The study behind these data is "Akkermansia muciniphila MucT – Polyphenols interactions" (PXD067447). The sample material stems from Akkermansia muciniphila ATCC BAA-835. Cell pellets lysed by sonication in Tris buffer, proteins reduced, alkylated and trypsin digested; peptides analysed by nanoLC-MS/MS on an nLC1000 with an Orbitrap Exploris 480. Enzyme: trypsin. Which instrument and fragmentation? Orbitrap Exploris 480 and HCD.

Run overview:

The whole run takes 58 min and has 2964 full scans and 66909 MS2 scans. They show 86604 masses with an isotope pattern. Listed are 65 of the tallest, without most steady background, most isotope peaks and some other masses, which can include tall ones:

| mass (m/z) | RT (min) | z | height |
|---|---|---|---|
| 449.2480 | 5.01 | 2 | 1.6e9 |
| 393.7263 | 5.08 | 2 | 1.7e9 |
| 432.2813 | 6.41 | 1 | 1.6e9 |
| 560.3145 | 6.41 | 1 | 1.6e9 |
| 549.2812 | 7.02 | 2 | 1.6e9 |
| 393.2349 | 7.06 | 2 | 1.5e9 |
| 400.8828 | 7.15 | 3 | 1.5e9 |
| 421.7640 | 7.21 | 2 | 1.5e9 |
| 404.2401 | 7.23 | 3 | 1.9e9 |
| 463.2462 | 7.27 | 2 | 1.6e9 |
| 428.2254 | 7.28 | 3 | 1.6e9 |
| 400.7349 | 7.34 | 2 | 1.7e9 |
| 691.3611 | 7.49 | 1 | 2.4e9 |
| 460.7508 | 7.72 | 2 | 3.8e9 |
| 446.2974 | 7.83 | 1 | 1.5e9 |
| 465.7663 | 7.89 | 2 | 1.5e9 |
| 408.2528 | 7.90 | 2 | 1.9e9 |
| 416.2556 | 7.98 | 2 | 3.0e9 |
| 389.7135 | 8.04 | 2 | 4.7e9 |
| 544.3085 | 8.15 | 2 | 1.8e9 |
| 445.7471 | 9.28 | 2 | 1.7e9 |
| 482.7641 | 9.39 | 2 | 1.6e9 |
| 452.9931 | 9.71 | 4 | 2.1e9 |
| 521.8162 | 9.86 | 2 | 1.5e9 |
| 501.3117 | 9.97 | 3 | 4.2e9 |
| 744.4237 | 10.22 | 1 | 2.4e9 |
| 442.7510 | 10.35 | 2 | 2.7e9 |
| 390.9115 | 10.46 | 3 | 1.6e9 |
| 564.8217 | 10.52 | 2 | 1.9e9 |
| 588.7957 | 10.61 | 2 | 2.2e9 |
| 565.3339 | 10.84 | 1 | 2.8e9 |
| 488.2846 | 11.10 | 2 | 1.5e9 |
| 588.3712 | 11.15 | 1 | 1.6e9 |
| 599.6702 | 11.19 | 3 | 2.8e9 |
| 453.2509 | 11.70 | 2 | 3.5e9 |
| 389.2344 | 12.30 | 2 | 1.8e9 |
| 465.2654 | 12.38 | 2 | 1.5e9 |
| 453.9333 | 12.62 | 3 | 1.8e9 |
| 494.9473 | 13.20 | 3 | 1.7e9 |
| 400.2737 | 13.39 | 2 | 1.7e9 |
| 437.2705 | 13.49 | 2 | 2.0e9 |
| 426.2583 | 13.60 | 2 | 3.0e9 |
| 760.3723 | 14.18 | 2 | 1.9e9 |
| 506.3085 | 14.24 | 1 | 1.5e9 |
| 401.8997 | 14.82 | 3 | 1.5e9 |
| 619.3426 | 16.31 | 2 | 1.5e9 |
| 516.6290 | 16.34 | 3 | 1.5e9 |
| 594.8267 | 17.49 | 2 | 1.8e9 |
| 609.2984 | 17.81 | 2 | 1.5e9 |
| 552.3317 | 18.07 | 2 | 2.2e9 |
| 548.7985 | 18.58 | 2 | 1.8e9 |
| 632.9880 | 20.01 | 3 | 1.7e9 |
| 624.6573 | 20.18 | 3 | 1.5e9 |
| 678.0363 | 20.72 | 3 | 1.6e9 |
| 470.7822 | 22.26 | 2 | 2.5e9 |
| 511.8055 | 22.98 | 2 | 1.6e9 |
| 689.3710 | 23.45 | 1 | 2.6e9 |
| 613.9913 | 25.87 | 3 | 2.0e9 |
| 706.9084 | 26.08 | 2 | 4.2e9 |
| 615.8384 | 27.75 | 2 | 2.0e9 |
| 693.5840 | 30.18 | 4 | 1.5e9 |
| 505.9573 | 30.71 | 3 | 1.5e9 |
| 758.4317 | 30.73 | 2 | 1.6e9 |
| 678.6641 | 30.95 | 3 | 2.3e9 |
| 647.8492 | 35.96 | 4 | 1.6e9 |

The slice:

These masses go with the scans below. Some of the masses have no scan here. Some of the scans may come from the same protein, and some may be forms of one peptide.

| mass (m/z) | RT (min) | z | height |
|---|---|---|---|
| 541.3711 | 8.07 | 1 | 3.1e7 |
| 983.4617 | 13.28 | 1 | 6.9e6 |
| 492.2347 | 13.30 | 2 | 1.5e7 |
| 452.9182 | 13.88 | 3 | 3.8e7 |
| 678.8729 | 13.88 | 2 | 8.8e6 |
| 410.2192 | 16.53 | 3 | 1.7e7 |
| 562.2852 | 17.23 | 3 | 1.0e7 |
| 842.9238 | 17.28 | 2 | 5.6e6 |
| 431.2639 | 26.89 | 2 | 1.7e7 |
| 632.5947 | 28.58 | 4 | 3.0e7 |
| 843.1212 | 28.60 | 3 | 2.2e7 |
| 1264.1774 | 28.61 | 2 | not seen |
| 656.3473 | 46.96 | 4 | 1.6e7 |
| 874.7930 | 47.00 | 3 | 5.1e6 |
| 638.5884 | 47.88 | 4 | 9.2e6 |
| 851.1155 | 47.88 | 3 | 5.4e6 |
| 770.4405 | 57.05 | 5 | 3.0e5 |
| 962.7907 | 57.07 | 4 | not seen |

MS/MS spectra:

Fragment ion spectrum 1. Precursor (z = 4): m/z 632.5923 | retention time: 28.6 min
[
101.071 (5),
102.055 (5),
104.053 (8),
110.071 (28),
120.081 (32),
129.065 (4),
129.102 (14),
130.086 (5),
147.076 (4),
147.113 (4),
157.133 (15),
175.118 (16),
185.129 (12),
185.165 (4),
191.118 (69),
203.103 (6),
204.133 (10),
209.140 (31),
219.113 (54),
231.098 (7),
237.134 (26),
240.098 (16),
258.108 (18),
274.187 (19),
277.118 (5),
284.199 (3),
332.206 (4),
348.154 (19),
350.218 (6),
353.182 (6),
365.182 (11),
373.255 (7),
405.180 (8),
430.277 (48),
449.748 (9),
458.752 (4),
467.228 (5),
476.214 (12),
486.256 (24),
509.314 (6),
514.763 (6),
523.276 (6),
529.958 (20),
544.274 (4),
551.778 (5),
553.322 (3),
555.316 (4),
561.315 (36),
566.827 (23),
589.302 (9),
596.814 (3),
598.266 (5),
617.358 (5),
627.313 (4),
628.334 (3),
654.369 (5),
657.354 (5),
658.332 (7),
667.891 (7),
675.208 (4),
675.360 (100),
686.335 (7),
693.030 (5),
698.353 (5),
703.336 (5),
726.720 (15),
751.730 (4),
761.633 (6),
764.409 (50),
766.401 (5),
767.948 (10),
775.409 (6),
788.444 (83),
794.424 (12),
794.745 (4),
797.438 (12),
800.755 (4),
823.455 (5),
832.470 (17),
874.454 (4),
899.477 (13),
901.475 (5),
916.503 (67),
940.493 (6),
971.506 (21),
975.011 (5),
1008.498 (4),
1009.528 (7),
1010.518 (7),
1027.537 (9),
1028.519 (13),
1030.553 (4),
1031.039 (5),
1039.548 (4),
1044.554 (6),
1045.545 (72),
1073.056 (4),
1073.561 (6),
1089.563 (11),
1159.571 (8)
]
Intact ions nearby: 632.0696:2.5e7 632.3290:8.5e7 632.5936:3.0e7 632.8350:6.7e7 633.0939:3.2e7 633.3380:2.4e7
Ion assignments: 101.071 [immonium Q] | 110.071 [immonium H] | 120.081 [immonium F] | 129.102 [y1-H2O] | 130.086 [y1-NH3] | 147.113 [y1] | 204.133 [y2] | 209.140 [a2] | 237.134 [b2] | 284.199 [internal IGI] | 332.206 [b3-H2O] | 350.218 [b3] | 509.314 [y10^2] | 529.958 [y15^3] | 561.315 [b5-H2O] | 566.827 [y11^2] | 628.334 [p-NH3^4] | 693.030 [y19^3] | 698.353 [b12^2] | 726.720 [y20^3] | 751.730 [b20^3] | 764.409 [y21^3] | 775.409 [b21^3] | 794.424 [y15^2] | 797.438 [y22^3] | 901.475 [y17^2] | 940.493 [b8] | 975.011 [y18^2] | 1044.554 [b19-H2O^2] | 1089.563 [y20^2]
Proposed sequence: HVITQFVDSRPDDRIGIVGFAGK (prob. 99%)
Likely also present: AFEQLNMGVVR (2+), giving 175.118 [y1] | 219.113 [b2] | 274.187 [y2] | 348.154 [b3] | 373.255 [y3] | 430.277 [y4] | 476.214 [b4] | 675.360 [y6] | 703.336 [b6] | 788.444 [y7] | 916.503 [y8] | 1045.545 [y9]

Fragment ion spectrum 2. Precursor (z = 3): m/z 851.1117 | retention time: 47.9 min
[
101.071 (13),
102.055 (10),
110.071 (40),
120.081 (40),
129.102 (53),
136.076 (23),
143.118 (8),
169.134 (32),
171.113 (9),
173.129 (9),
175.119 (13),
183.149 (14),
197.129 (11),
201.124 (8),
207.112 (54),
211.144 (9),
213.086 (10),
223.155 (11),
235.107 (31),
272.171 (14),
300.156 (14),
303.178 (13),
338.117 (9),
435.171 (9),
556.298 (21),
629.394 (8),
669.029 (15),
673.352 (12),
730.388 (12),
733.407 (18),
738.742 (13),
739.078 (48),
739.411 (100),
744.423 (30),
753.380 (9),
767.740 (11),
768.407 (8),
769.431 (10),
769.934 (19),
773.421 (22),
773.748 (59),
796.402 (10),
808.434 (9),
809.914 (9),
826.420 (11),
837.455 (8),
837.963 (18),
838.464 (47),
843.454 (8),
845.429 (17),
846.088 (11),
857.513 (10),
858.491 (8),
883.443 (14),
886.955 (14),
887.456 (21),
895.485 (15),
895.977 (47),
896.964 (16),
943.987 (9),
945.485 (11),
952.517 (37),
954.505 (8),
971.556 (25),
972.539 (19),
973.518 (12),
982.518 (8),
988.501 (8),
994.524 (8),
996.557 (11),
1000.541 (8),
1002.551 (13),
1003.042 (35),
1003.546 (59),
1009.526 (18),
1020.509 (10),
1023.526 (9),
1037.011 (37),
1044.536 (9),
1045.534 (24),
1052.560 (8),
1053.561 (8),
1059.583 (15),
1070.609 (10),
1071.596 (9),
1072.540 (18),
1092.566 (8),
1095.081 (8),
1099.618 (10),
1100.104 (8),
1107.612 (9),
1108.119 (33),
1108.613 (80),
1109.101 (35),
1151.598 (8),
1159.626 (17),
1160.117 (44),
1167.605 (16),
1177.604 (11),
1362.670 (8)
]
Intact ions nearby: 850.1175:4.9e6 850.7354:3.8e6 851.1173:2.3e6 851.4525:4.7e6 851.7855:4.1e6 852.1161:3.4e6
Ion assignments: 110.071 [immonium H] | 120.081 [immonium F] | 175.119 [y1] | 207.112 [a2] | 235.107 [b2] | 272.171 [y2] | 338.117 [b3] | 435.171 [b4] | 556.298 [y4] | 738.742 [y19^3] | 769.431 [y13^2] | 837.963 [y14^2] | 845.429 [p-NH3^3] | 886.955 [y15-NH3^2] | 887.456 [y15-NH3^2 13C] | 895.485 [y15^2] | 1002.551 [y17^2] | 1107.612 [y19^2]
Proposed sequence: SFCPLTLDHALVNSIIRDFHPR (prob. 90%)

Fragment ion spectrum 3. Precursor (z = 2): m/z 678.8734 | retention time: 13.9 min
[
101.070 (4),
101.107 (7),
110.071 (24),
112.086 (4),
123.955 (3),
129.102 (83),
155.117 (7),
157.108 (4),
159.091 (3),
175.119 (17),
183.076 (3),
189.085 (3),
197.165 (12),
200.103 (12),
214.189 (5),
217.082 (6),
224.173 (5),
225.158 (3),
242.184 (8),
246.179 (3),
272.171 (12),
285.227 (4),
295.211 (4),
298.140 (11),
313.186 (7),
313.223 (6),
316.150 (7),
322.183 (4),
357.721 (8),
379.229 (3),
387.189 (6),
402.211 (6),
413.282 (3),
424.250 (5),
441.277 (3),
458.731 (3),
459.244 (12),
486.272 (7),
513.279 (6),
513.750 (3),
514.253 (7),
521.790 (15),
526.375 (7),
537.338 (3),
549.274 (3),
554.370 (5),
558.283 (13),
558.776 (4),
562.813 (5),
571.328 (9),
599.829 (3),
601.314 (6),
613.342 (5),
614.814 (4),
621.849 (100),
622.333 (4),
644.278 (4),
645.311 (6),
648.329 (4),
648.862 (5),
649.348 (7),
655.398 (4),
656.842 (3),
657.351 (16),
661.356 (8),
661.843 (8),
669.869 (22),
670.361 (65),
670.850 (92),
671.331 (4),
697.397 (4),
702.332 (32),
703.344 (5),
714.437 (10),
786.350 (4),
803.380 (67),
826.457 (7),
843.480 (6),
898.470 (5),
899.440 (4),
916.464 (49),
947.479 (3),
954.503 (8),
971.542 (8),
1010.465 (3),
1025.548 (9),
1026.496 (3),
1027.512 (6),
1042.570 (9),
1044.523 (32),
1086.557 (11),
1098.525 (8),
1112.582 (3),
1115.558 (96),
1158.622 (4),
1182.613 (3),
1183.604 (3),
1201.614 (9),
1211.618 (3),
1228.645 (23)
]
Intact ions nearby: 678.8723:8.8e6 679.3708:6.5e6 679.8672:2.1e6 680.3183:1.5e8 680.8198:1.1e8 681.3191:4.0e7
Ion assignments: 101.070 [immonium Q] | 101.107 [a1] | 110.071 [immonium H] | 112.086 [immonium R-NH3] | 157.108 [y1-H2O] | 175.119 [y1] | 200.103 [internal AQ] | 214.189 [a2] | 224.173 [b2-H2O] | 225.158 [b2-NH3] | 242.184 [b2] | 285.227 [a3] | 295.211 [b3-H2O] | 313.186 [internal IAQ] | 313.223 [b3] | 322.183 [y2] | 424.250 [b4-NH3] | 441.277 [b4] | 458.731 [y8^2] | 459.244 [y3] | 514.253 [y9-NH3^2] | 526.375 [a5] | 537.338 [b5-NH3] | 549.274 [y10-H2O^2] | 554.370 [b5] | 558.283 [y10^2] | 645.311 [y5] | 669.869 [p-H2O^2] | 670.361 [p-NH3^2] | 702.332 [y6] | 786.350 [y7-NH3] | 803.380 [y7] | 899.440 [y8-NH3] | 916.464 [y8] | 1044.523 [y9] | 1098.525 [y10-NH3] | 1115.558 [y10] | 1182.613 [b11] | 1211.618 [y11-NH3] | 1228.645 [y11]
Proposed sequence: KIAQLTGGEHFR (prob. 70%); alternatively KIAQITGGEHFR (prob. 30%)
Mass alone cannot separate the I and L versions.

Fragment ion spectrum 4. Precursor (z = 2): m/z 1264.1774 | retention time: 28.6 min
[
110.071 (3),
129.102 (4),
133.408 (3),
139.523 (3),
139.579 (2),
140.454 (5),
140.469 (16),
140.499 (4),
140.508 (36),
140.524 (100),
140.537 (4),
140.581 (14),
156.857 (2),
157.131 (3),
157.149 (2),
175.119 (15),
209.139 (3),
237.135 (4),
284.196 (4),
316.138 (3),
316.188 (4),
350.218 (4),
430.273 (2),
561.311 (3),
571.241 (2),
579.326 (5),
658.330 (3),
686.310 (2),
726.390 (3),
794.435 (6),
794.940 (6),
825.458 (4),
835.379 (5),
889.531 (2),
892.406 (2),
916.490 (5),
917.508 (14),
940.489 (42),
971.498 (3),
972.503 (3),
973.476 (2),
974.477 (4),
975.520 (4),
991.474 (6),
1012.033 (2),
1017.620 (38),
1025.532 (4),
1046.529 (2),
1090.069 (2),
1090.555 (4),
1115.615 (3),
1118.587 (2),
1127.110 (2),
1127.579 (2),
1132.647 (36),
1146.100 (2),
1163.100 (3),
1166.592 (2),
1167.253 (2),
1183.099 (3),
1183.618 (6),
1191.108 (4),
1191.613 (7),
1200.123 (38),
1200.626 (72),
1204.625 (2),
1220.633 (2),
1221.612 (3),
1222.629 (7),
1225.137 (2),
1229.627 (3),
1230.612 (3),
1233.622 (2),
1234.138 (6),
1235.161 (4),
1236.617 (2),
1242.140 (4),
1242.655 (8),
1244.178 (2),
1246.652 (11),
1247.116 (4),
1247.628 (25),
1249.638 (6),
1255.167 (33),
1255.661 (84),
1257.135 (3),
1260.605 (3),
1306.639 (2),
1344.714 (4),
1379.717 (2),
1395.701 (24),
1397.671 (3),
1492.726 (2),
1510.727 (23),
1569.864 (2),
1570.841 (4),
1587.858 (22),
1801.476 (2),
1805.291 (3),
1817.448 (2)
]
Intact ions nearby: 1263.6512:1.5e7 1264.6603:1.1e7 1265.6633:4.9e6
Same neutral mass as scan 1, at another charge and at about the same time. The peaks in common include scan 1's b2, b3, b8 and y15^2.
Ion assignments: 110.071 [immonium H] | 129.102 [y1-H2O] | 209.139 [a2] | 237.135 [b2] | 284.196 [internal IGI] | 350.218 [b3] | 561.311 [b5-H2O] | 579.326 [b5] | 726.390 [b6] | 794.435 [y15^2] | 794.940 [y15^2 13C] | 825.458 [b7] | 940.489 [b8] | 975.520 [b17^2] | 1017.620 [y10] | 1115.615 [y11-NH3] | 1118.587 [b20-NH3^2] | 1132.647 [y11] | 1146.100 [y21^2] | 1166.592 [b10-NH3] | 1183.618 [b10] | 1191.108 [b22^2] | 1191.613 [b22^2 13C] | 1255.167 [p-H2O^2] | 1255.661 [p-NH3^2] | 1344.714 [y13] | 1395.701 [b12] | 1492.726 [b13-H2O] | 1510.727 [b13] | 1569.864 [y15-H2O] | 1570.841 [y15-NH3] | 1587.858 [y15]
Proposed sequence: HVITQFVDSRPDDRIGIVGFAGK (prob. 99%)

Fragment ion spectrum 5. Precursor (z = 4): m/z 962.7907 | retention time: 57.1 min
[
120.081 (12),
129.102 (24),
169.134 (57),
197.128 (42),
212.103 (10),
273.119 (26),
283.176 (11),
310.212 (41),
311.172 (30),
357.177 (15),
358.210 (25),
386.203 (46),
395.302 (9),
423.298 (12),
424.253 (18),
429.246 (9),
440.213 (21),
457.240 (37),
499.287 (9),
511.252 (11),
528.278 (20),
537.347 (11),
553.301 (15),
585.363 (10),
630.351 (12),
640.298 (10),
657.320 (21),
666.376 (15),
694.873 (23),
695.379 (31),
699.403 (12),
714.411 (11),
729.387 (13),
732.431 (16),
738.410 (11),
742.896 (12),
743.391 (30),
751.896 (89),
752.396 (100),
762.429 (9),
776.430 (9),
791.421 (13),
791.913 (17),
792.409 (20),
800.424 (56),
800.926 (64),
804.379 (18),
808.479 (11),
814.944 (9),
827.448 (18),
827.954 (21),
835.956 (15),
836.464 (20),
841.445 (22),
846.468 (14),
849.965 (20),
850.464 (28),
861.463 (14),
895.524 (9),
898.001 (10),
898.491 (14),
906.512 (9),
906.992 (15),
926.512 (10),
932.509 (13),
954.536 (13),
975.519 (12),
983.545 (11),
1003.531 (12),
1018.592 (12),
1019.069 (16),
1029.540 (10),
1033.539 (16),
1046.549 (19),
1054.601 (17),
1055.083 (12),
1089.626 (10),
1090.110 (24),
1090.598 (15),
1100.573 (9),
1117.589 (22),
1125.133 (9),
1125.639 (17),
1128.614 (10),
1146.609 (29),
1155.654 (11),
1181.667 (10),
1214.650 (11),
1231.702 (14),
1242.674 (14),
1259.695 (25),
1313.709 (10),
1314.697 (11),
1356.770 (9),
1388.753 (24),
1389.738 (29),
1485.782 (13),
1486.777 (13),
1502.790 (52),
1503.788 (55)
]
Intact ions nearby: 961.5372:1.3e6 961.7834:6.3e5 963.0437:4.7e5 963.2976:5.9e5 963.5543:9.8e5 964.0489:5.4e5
Ion assignments: 120.081 [immonium F] | 827.448 [b17-NH3^2] | 827.954 [b17-NH3^2 13C] | 835.956 [b17^2] | 836.464 [b17^2 13C] | 898.001 [b19-H2O^2] | 898.491 [b19-NH3^2] | 906.992 [b19^2] | 926.512 [y16^2] | 1018.592 [y18^2] | 1089.626 [y20^2] | 1125.133 [y21^2] | 1125.639 [y21^2 13C] | 1181.667 [y22^2]
Proposed sequence: TPQSLAGKIGALCFVLAAAAIAIALARPQHVEDKTFR (prob. 60%)

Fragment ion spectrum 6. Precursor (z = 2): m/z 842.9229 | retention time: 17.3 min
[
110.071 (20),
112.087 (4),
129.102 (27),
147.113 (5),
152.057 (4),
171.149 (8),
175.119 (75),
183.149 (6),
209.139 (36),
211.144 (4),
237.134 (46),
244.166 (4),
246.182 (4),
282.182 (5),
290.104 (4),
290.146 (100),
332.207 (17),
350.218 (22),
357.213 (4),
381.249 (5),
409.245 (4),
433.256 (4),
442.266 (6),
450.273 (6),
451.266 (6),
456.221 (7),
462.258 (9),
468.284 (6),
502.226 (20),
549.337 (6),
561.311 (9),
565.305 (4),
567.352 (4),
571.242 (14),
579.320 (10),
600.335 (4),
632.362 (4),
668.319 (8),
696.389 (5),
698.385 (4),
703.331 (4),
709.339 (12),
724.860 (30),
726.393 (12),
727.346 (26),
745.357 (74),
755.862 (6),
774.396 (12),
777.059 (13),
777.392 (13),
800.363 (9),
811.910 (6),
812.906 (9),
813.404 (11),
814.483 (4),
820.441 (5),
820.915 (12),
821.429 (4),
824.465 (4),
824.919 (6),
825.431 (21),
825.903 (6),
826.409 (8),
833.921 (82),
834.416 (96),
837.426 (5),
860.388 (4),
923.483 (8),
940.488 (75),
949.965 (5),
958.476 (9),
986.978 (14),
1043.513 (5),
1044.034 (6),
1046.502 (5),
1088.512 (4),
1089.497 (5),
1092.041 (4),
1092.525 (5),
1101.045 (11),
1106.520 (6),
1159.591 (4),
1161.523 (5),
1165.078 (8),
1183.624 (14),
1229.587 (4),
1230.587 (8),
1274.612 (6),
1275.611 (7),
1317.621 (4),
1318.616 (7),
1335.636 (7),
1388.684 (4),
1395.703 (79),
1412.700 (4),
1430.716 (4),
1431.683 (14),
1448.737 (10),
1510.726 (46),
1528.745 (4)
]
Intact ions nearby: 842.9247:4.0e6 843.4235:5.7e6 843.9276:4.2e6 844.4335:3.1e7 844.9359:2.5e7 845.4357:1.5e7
Compared with scan 1, the neutral mass is about 842.51 Da lighter. The peaks in common include that scan's b2, b3 and b8. Moved by the same mass, divided by the ion's charge: scan 1's y20^2 to 668.319 (y11^2 here).
Ion assignments: 110.071 [immonium H] | 112.087 [immonium R-NH3] | 175.119 [y1] | 209.139 [a2] | 237.134 [b2] | 290.146 [y2] | 332.207 [b3-H2O] | 350.218 [b3] | 433.256 [b4-H2O] | 442.266 [internal VITQ] | 451.266 [b4] | 456.221 [internal DSRP] | 502.226 [y4] | 561.311 [b5-H2O] | 579.320 [b5] | 668.319 [y11^2] | 724.860 [y12^2] | 726.393 [b6] | 727.346 [y6-H2O] | 745.357 [y6] | 755.862 [b13^2] | 774.396 [y13^2] | 833.921 [p-H2O^2] | 834.416 [p-NH3^2] | 860.388 [y7] | 940.488 [b8] | 1088.512 [y9-H2O] | 1089.497 [y9-NH3] | 1106.520 [y9] | 1183.624 [b10] | 1317.621 [y11-H2O] | 1335.636 [y11] | 1395.703 [b12] | 1431.683 [y12-NH3] | 1510.726 [b13]
Proposed sequence: HVITQFVDSRPDDR (prob. 99%)

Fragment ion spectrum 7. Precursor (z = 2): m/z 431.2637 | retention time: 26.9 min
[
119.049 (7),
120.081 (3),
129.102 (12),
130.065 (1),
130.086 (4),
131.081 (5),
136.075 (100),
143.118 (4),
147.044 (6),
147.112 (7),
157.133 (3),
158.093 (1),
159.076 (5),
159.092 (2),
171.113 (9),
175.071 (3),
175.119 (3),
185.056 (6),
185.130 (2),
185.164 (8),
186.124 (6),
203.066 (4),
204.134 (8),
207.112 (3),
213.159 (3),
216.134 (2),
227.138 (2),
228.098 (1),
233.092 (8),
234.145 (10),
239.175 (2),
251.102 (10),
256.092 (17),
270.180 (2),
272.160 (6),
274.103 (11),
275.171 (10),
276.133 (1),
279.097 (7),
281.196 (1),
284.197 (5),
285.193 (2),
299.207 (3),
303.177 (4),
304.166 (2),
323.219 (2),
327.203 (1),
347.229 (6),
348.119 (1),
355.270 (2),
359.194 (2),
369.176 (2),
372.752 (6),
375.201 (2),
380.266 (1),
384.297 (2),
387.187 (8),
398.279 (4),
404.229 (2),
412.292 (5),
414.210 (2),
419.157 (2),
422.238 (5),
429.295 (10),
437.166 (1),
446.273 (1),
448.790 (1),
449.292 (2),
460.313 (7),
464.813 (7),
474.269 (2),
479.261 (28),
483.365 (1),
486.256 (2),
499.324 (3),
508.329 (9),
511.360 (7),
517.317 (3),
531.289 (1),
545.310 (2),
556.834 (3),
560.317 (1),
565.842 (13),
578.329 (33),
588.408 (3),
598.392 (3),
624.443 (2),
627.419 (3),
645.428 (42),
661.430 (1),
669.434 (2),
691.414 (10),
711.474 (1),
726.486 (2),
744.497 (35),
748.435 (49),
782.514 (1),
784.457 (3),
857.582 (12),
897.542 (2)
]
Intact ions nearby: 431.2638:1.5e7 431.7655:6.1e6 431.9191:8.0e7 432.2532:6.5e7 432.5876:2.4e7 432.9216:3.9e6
Ion assignments: 120.081 [immonium F] | 129.102 [y1-H2O] | 130.086 [y1-NH3] | 143.118 [a2] | 147.112 [y1] | 171.113 [b2] | 186.124 [y2-H2O] | 204.134 [y2] | 270.180 [internal GIV] | 275.171 [y3] | 276.133 [internal GFA] | 284.197 [b3] | 304.166 [internal VGF] | 327.203 [internal GIVG] | 375.201 [internal VGFA] | 404.229 [y4-H2O] | 422.238 [y4] | 479.261 [y5] | 578.329 [y6] | 691.414 [y7] | 748.435 [y8]
Proposed sequence: IGIVGFAGK (prob. 99%)
Likely also present: YDSALVGKLISK (3+), giving 234.145 [y2] | 279.097 [b2] | 347.229 [y3] | 437.166 [b4] | 460.313 [y4] | 588.408 [y5] | 645.428 [y6] | 744.497 [y7] | 857.582 [y8]

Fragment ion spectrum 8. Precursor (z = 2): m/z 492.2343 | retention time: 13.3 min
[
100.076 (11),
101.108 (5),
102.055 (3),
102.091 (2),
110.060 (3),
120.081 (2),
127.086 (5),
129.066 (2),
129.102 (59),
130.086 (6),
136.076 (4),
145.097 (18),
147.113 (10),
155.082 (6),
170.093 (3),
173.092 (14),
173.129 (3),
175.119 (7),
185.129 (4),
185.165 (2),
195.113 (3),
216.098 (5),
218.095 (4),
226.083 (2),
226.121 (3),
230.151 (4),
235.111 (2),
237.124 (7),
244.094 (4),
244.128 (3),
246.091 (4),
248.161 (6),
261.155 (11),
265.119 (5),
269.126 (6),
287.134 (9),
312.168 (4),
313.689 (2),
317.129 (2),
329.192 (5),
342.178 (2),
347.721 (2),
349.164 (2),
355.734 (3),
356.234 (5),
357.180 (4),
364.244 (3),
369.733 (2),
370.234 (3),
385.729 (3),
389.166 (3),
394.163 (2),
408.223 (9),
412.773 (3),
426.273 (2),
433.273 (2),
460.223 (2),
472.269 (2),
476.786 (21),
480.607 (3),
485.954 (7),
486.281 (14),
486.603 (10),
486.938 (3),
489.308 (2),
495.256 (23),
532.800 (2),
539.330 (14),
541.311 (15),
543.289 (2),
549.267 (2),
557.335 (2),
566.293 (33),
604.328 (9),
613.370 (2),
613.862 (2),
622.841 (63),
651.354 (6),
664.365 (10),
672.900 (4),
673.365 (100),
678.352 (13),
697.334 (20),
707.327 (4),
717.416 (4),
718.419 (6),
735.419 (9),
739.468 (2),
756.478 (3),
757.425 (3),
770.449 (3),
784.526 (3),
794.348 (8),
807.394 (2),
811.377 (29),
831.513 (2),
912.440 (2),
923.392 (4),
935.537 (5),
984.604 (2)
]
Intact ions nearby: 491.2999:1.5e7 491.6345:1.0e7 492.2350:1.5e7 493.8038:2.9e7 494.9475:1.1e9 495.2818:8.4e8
Ion assignments: 101.108 [immonium K] | 120.081 [immonium F] | 129.102 [y1-H2O] | 130.086 [y1-NH3] | 145.097 [a2] | 147.113 [y1] | 155.082 [b2-H2O] | 173.092 [b2] | 244.128 [y2-NH3] | 261.155 [y2] | 269.126 [b3-H2O] | 287.134 [b3] | 317.129 [internal NMA] | 408.223 [y3] | 495.256 [y4] | 549.267 [y5-NH3] | 566.293 [y5] | 697.334 [y6] | 794.348 [y7-NH3] | 811.377 [y7]
Proposed sequence: ATNMASFNK (prob. 99%)

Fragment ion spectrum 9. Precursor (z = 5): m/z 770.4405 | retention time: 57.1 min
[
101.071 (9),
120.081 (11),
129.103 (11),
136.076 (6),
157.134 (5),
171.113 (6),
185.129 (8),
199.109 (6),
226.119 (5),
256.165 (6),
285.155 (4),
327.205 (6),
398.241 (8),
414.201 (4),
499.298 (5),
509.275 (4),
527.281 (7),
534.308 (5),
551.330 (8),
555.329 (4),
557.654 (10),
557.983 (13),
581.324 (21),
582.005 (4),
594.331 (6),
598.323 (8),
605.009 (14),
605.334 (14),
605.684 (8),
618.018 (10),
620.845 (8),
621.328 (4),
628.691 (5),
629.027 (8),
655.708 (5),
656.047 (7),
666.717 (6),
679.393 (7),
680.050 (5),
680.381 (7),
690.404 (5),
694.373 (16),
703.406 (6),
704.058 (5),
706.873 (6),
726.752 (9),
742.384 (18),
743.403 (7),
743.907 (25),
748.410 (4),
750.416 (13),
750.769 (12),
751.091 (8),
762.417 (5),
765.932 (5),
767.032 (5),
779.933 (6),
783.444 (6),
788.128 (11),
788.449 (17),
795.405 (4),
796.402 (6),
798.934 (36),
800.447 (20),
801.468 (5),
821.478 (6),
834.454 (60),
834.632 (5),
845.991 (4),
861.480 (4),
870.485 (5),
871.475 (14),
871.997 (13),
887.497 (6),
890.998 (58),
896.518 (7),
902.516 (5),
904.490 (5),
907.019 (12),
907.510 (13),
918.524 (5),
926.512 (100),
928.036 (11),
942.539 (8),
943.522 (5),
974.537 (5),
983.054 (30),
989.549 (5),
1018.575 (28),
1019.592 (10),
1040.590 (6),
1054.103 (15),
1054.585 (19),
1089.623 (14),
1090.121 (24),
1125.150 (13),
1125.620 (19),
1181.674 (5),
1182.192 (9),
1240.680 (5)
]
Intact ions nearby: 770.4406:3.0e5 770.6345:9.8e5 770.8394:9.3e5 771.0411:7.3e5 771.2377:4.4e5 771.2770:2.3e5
Ion assignments: 101.071 [immonium Q] | 120.081 [immonium F] | 157.134 [internal LA-CO] | 171.113 [a2] | 185.129 [internal LA] | 199.109 [b2] | 226.119 [internal PQ] | 256.165 [internal LAA] | 285.155 [internal AAAA] | 327.205 [internal LAAA] | 414.201 [b4] | 509.275 [b5-H2O] | 527.281 [b5] | 534.308 [y4-NH3] | 551.330 [y4] | 594.331 [y15^3] | 598.323 [b6] | 618.018 [y16^3] | 620.845 [b13^2] | 655.708 [y17^3] | 656.047 [y17^3 13C] | 679.393 [y18^3] | 694.373 [b14^2] | 706.873 [y11^2] | 726.752 [y20^3] | 742.384 [y12^2] | 743.907 [b15^2] | 750.416 [y21^3] | 767.032 [p-NH3^5] | 783.444 [b8] | 788.128 [y22^3] | 795.405 [y6] | 798.934 [y13^2] | 800.447 [b16^2] | 834.454 [y14^2] | 871.475 [b18^2] | 890.998 [y15^2] | 896.518 [b9] | 904.490 [y25^3] | 907.019 [b19^2] | 926.512 [y16^2] | 942.539 [b20^2] | 974.537 [y17-NH3^2] | 983.054 [y17^2] | 1018.575 [y18^2] | 1054.103 [y19^2] | 1089.623 [y20^2] | 1090.121 [y20^2 13C] | 1125.150 [y21^2] | 1181.674 [y22^2] | 1240.680 [b13]
Proposed sequence: TPQSLAGKIGALCFVLAAAAIAIALARPQHVEDKTFR (prob. 90%)

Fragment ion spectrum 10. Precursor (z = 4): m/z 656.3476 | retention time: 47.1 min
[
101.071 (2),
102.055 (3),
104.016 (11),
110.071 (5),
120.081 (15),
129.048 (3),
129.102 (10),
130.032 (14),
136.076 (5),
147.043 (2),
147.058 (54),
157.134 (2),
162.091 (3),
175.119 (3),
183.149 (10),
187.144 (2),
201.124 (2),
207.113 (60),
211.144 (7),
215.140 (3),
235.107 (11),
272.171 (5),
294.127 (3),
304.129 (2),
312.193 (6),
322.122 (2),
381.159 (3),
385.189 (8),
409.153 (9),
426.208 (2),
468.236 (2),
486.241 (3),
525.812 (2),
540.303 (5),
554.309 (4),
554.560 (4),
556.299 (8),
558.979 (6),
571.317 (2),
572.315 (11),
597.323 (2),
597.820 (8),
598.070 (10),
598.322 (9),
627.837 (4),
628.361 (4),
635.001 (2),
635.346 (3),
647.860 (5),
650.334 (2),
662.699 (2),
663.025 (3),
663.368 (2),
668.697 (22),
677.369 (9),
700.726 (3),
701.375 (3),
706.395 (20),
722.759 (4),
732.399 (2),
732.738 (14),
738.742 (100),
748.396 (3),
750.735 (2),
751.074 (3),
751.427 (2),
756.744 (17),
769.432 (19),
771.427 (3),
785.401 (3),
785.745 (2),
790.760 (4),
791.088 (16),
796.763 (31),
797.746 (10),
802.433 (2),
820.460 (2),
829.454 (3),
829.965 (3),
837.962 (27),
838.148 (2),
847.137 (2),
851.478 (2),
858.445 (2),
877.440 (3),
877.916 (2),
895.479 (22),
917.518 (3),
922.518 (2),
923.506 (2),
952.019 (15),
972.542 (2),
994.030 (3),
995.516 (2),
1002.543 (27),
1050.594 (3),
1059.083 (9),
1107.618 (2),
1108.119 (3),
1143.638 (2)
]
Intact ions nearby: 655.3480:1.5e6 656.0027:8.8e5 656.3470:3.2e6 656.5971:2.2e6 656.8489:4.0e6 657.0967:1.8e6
Against scan 2, this peptide measures about 71.05 Da heavier. Shared peaks include that scan's y2, y4, y13^2, y14^2, y15^2, y17^2, y19^2 and y19^3.
Ion assignments: 110.071 [immonium H] | 120.081 [immonium F] | 175.119 [y1] | 183.149 [internal PL-CO] | 187.144 [internal LT-CO] | 201.124 [internal SI] | 207.113 [a2] | 211.144 [internal PL] | 215.140 [internal LT] | 235.107 [b2] | 272.171 [y2] | 294.127 [internal FC[Propionamide]-CO] | 312.193 [internal PLT] | 322.122 [internal FC[Propionamide]] | 381.159 [a3] | 385.189 [internal C[Propionamide]PL] | 409.153 [b3] | 486.241 [internal C[Propionamide]PLT] | 540.303 [internal PLTLD] | 554.309 [y19^4] | 554.560 [y19^4 13C] | 556.299 [y4] | 558.979 [y14^3] | 597.323 [y15^3] | 597.820 [y20^4] | 598.070 [y20^4 13C] | 598.322 [y20^4 13C2] | 627.837 [y10^2] | 668.697 [y17^3] | 677.369 [y11^2] | 706.395 [y18^3] | 738.742 [y19^3] | 769.432 [y13^2] | 796.763 [y20^3] | 829.454 [y14-NH3^2] | 837.962 [y14^2] | 895.479 [y15^2] | 952.019 [y16^2] | 994.030 [y17-NH3^2] | 1002.543 [y17^2] | 1059.083 [y18^2] | 1107.618 [y19^2] | 1108.119 [y19^2 13C]
Proposed sequence: SFC[Propionamide]PLTLDHALVNSIIRDFHPR (prob. 90%)

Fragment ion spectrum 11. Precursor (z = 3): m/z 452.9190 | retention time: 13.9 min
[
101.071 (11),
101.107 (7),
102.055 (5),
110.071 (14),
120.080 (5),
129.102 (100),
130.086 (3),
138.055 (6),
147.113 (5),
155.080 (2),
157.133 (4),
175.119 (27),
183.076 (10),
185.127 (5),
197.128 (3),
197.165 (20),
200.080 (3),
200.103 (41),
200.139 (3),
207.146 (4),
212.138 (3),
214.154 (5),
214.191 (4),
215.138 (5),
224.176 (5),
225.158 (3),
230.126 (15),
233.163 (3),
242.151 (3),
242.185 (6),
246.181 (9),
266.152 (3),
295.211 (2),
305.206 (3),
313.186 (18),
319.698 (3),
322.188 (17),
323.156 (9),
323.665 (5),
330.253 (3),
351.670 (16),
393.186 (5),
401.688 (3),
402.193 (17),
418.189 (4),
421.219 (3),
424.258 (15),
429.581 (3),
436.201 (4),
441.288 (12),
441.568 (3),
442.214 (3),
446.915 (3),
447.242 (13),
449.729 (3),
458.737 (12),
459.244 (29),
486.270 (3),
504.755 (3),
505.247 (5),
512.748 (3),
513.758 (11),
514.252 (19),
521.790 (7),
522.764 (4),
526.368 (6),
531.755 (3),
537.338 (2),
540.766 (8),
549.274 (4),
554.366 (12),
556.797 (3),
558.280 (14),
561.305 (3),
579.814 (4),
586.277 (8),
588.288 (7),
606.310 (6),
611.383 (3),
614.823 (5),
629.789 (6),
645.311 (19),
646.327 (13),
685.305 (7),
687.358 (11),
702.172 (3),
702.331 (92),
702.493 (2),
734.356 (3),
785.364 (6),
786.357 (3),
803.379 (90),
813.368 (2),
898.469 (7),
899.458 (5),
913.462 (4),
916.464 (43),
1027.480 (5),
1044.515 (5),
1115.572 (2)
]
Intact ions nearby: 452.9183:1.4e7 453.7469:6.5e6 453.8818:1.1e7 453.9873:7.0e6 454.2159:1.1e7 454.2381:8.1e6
Ion assignments: 101.071 [immonium Q] | 101.107 [a1] | 102.055 [immonium E] | 110.071 [immonium H] | 120.080 [immonium F] | 157.133 [internal IA-CO] | 175.119 [y1] | 185.127 [internal IA] | 197.128 [internal LT-H2O] | 200.103 [internal AQ] | 212.138 [b4-H2O^2] | 214.154 [internal QL-CO] | 214.191 [a2] | 215.138 [internal LT] | 224.176 [b2-H2O] | 225.158 [b2-NH3] | 230.126 [y3^2] | 242.151 [internal QL] | 242.185 [b2] | 295.211 [b3-H2O] | 313.186 [internal IAQ] | 319.698 [b6-NH3^2] | 322.188 [y2] | 323.156 [y5^2] | 351.670 [y6^2] | 393.186 [y7-H2O^2] | 402.193 [y7^2] | 424.258 [b4-NH3] | 441.288 [b4] | 442.214 [y3-NH3] | 446.915 [p-H2O^3] | 447.242 [p-NH3^3] | 449.729 [y8-H2O^2] | 458.737 [y8^2] | 459.244 [y3] | 513.758 [y9-H2O^2] | 514.252 [y9-NH3^2] | 522.764 [y9^2] | 526.368 [a5] | 537.338 [b5-NH3] | 549.274 [y10-H2O^2] | 554.366 [b5] | 558.280 [y10^2] | 588.288 [y4] | 606.310 [y11-NH3^2] | 614.823 [y11^2] | 645.311 [y5] | 685.305 [y6-NH3] | 702.331 [y6] | 785.364 [y7-H2O] | 786.357 [y7-NH3] | 803.379 [y7] | 916.464 [y8] | 1044.515 [y9] | 1115.572 [y10]
Proposed sequence: KIAQLTGGEHFR (prob. 70%); alternatively KIAQITGGEHFR (prob. 30%)
Mass alone cannot separate the I and L versions.

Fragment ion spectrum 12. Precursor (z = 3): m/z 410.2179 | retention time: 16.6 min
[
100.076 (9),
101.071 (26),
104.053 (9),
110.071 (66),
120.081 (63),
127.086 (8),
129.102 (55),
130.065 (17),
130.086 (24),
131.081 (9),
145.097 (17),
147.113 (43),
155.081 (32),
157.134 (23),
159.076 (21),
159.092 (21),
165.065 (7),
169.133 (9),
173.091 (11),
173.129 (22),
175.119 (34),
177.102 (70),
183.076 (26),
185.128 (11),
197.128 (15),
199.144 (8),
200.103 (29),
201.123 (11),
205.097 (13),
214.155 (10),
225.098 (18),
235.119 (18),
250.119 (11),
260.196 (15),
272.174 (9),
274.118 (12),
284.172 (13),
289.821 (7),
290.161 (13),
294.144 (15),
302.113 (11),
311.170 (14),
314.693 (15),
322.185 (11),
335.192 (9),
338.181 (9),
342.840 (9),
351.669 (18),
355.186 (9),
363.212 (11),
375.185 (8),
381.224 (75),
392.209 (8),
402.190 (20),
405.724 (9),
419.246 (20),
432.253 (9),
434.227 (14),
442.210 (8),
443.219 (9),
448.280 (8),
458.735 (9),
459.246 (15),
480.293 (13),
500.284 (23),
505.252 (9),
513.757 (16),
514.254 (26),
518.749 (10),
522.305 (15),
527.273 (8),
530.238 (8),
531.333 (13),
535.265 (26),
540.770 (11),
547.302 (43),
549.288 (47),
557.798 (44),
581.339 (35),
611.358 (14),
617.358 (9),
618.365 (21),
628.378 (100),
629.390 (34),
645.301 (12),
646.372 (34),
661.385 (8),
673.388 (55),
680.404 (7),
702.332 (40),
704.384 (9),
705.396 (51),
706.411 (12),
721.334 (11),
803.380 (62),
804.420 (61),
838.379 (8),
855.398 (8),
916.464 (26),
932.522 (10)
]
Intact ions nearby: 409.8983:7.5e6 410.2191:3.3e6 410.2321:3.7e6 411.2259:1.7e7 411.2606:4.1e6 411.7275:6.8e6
Ion assignments: 101.071 [immonium Q] | 110.071 [immonium H] | 120.081 [immonium F] | 157.134 [a2] | 175.119 [y1] | 185.128 [b2] | 322.185 [y2] | 351.669 [y6^2] | 402.190 [y7^2] | 458.735 [y8^2] | 459.246 [y3] | 513.757 [y9-H2O^2] | 514.254 [y9-NH3^2] | 702.332 [y6] | 803.380 [y7] | 916.464 [y8]
Proposed sequence: IAQLTGGEHFR (prob. 70%); alternatively IAQITGGEHFR (prob. 30%)
Mass alone cannot separate the I and L versions.

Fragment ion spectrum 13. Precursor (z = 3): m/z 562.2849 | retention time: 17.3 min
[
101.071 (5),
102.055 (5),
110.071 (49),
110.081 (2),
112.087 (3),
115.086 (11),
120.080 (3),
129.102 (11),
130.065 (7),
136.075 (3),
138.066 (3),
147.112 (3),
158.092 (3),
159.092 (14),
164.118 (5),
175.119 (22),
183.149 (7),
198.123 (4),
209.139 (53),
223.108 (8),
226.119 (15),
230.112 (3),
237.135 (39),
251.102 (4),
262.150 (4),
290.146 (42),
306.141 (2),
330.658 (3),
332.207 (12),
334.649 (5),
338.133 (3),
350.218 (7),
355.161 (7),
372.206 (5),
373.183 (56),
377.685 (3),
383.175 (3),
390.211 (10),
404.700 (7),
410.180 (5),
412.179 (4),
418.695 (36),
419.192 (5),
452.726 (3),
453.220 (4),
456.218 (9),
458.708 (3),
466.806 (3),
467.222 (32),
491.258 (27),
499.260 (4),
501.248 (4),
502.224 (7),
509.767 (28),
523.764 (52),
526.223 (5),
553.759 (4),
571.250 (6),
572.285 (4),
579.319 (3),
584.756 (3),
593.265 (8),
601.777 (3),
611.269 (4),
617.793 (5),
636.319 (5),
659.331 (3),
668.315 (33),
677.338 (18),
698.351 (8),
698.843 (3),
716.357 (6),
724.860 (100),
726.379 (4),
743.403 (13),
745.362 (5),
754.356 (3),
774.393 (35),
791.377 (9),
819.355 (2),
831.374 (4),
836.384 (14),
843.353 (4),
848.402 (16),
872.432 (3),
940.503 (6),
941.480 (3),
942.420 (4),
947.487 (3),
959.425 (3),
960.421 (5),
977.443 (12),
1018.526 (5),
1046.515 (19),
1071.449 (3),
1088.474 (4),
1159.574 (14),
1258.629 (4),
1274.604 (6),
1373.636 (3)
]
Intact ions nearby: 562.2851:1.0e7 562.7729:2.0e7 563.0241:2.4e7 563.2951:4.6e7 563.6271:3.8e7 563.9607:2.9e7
Same neutral mass as scan 6, at another charge and at about the same time. The peaks in common include that scan's b5, y1, y2, y4, y6, y11^2, y12^2 and y13^2.
Ion assignments: 101.071 [immonium Q] | 110.071 [immonium H] | 112.087 [immonium R-NH3] | 120.080 [immonium F] | 158.092 [y1-NH3] | 175.119 [y1] | 209.139 [a2] | 230.112 [internal TQ] | 237.135 [b2] | 290.146 [y2] | 332.207 [b3-H2O] | 350.218 [b3] | 373.183 [y6^2] | 456.218 [internal DSRP] | 502.224 [y4] | 553.759 [y9^2] | 579.319 [b5] | 617.793 [y10^2] | 668.315 [y11^2] | 698.351 [b12^2] | 724.860 [y12^2] | 745.362 [y6] | 774.393 [y13^2] | 843.353 [y7-NH3] | 942.420 [y8-NH3]
Proposed sequence: HVITQFVDSRPDDR (prob. 99%)

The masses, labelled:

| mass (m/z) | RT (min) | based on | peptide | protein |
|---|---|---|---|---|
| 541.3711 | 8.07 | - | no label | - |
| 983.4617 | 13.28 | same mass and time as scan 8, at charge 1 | ATNMASFNK | von Willebrand factor type A (B2UMP0) |
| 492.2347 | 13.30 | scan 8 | ATNMASFNK | von Willebrand factor type A (B2UMP0) |
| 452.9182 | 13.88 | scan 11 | KIAQLTGGEHFR (I or L uncertain) | von Willebrand factor type A (B2UMP0) |
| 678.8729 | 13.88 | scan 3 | KIAQLTGGEHFR (I or L uncertain) | von Willebrand factor type A (B2UMP0) |
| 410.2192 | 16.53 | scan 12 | IAQLTGGEHFR (I or L uncertain) | von Willebrand factor type A (B2UMP0) |
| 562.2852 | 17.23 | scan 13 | HVITQFVDSRPDDR | von Willebrand factor type A (B2UMP0) |
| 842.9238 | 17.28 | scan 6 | HVITQFVDSRPDDR | von Willebrand factor type A (B2UMP0) |
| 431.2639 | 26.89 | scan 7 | IGIVGFAGK | von Willebrand factor type A (B2UMP0) |
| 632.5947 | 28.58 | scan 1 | HVITQFVDSRPDDRIGIVGFAGK | von Willebrand factor type A (B2UMP0) |
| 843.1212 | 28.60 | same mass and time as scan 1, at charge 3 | HVITQFVDSRPDDRIGIVGFAGK | von Willebrand factor type A (B2UMP0) |
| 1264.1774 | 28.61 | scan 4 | HVITQFVDSRPDDRIGIVGFAGK | von Willebrand factor type A (B2UMP0) |
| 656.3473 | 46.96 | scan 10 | SFC[Propionamide]PLTLDHALVNSIIRDFHPR | von Willebrand factor type A (B2UMP0) |
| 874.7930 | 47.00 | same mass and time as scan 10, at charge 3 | SFC[Propionamide]PLTLDHALVNSIIRDFHPR | von Willebrand factor type A (B2UMP0) |
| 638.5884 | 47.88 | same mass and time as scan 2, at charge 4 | SFCPLTLDHALVNSIIRDFHPR | von Willebrand factor type A (B2UMP0) |
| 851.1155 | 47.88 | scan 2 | SFCPLTLDHALVNSIIRDFHPR | von Willebrand factor type A (B2UMP0) |
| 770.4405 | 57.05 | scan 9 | TPQSLAGKIGALCFVLAAAAIAIALARPQHVEDKTFR | von Willebrand factor type A (B2UMP0) |
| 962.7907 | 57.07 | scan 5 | TPQSLAGKIGALCFVLAAAAIAIALARPQHVEDKTFR (uncertain) | von Willebrand factor type A (B2UMP0), if the peptide is right |

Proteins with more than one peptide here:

- Scans 1, 2, 3, 4, 6, 7, 8, 9, 10, 11, 12 and 13: 8 peptides of von Willebrand factor type A (Amuc_1778, B2UMP0). These scans cover residues 49-85, 122-144, 147-168 and 257-277 of its 328 residues. Scan 5 may belong here too.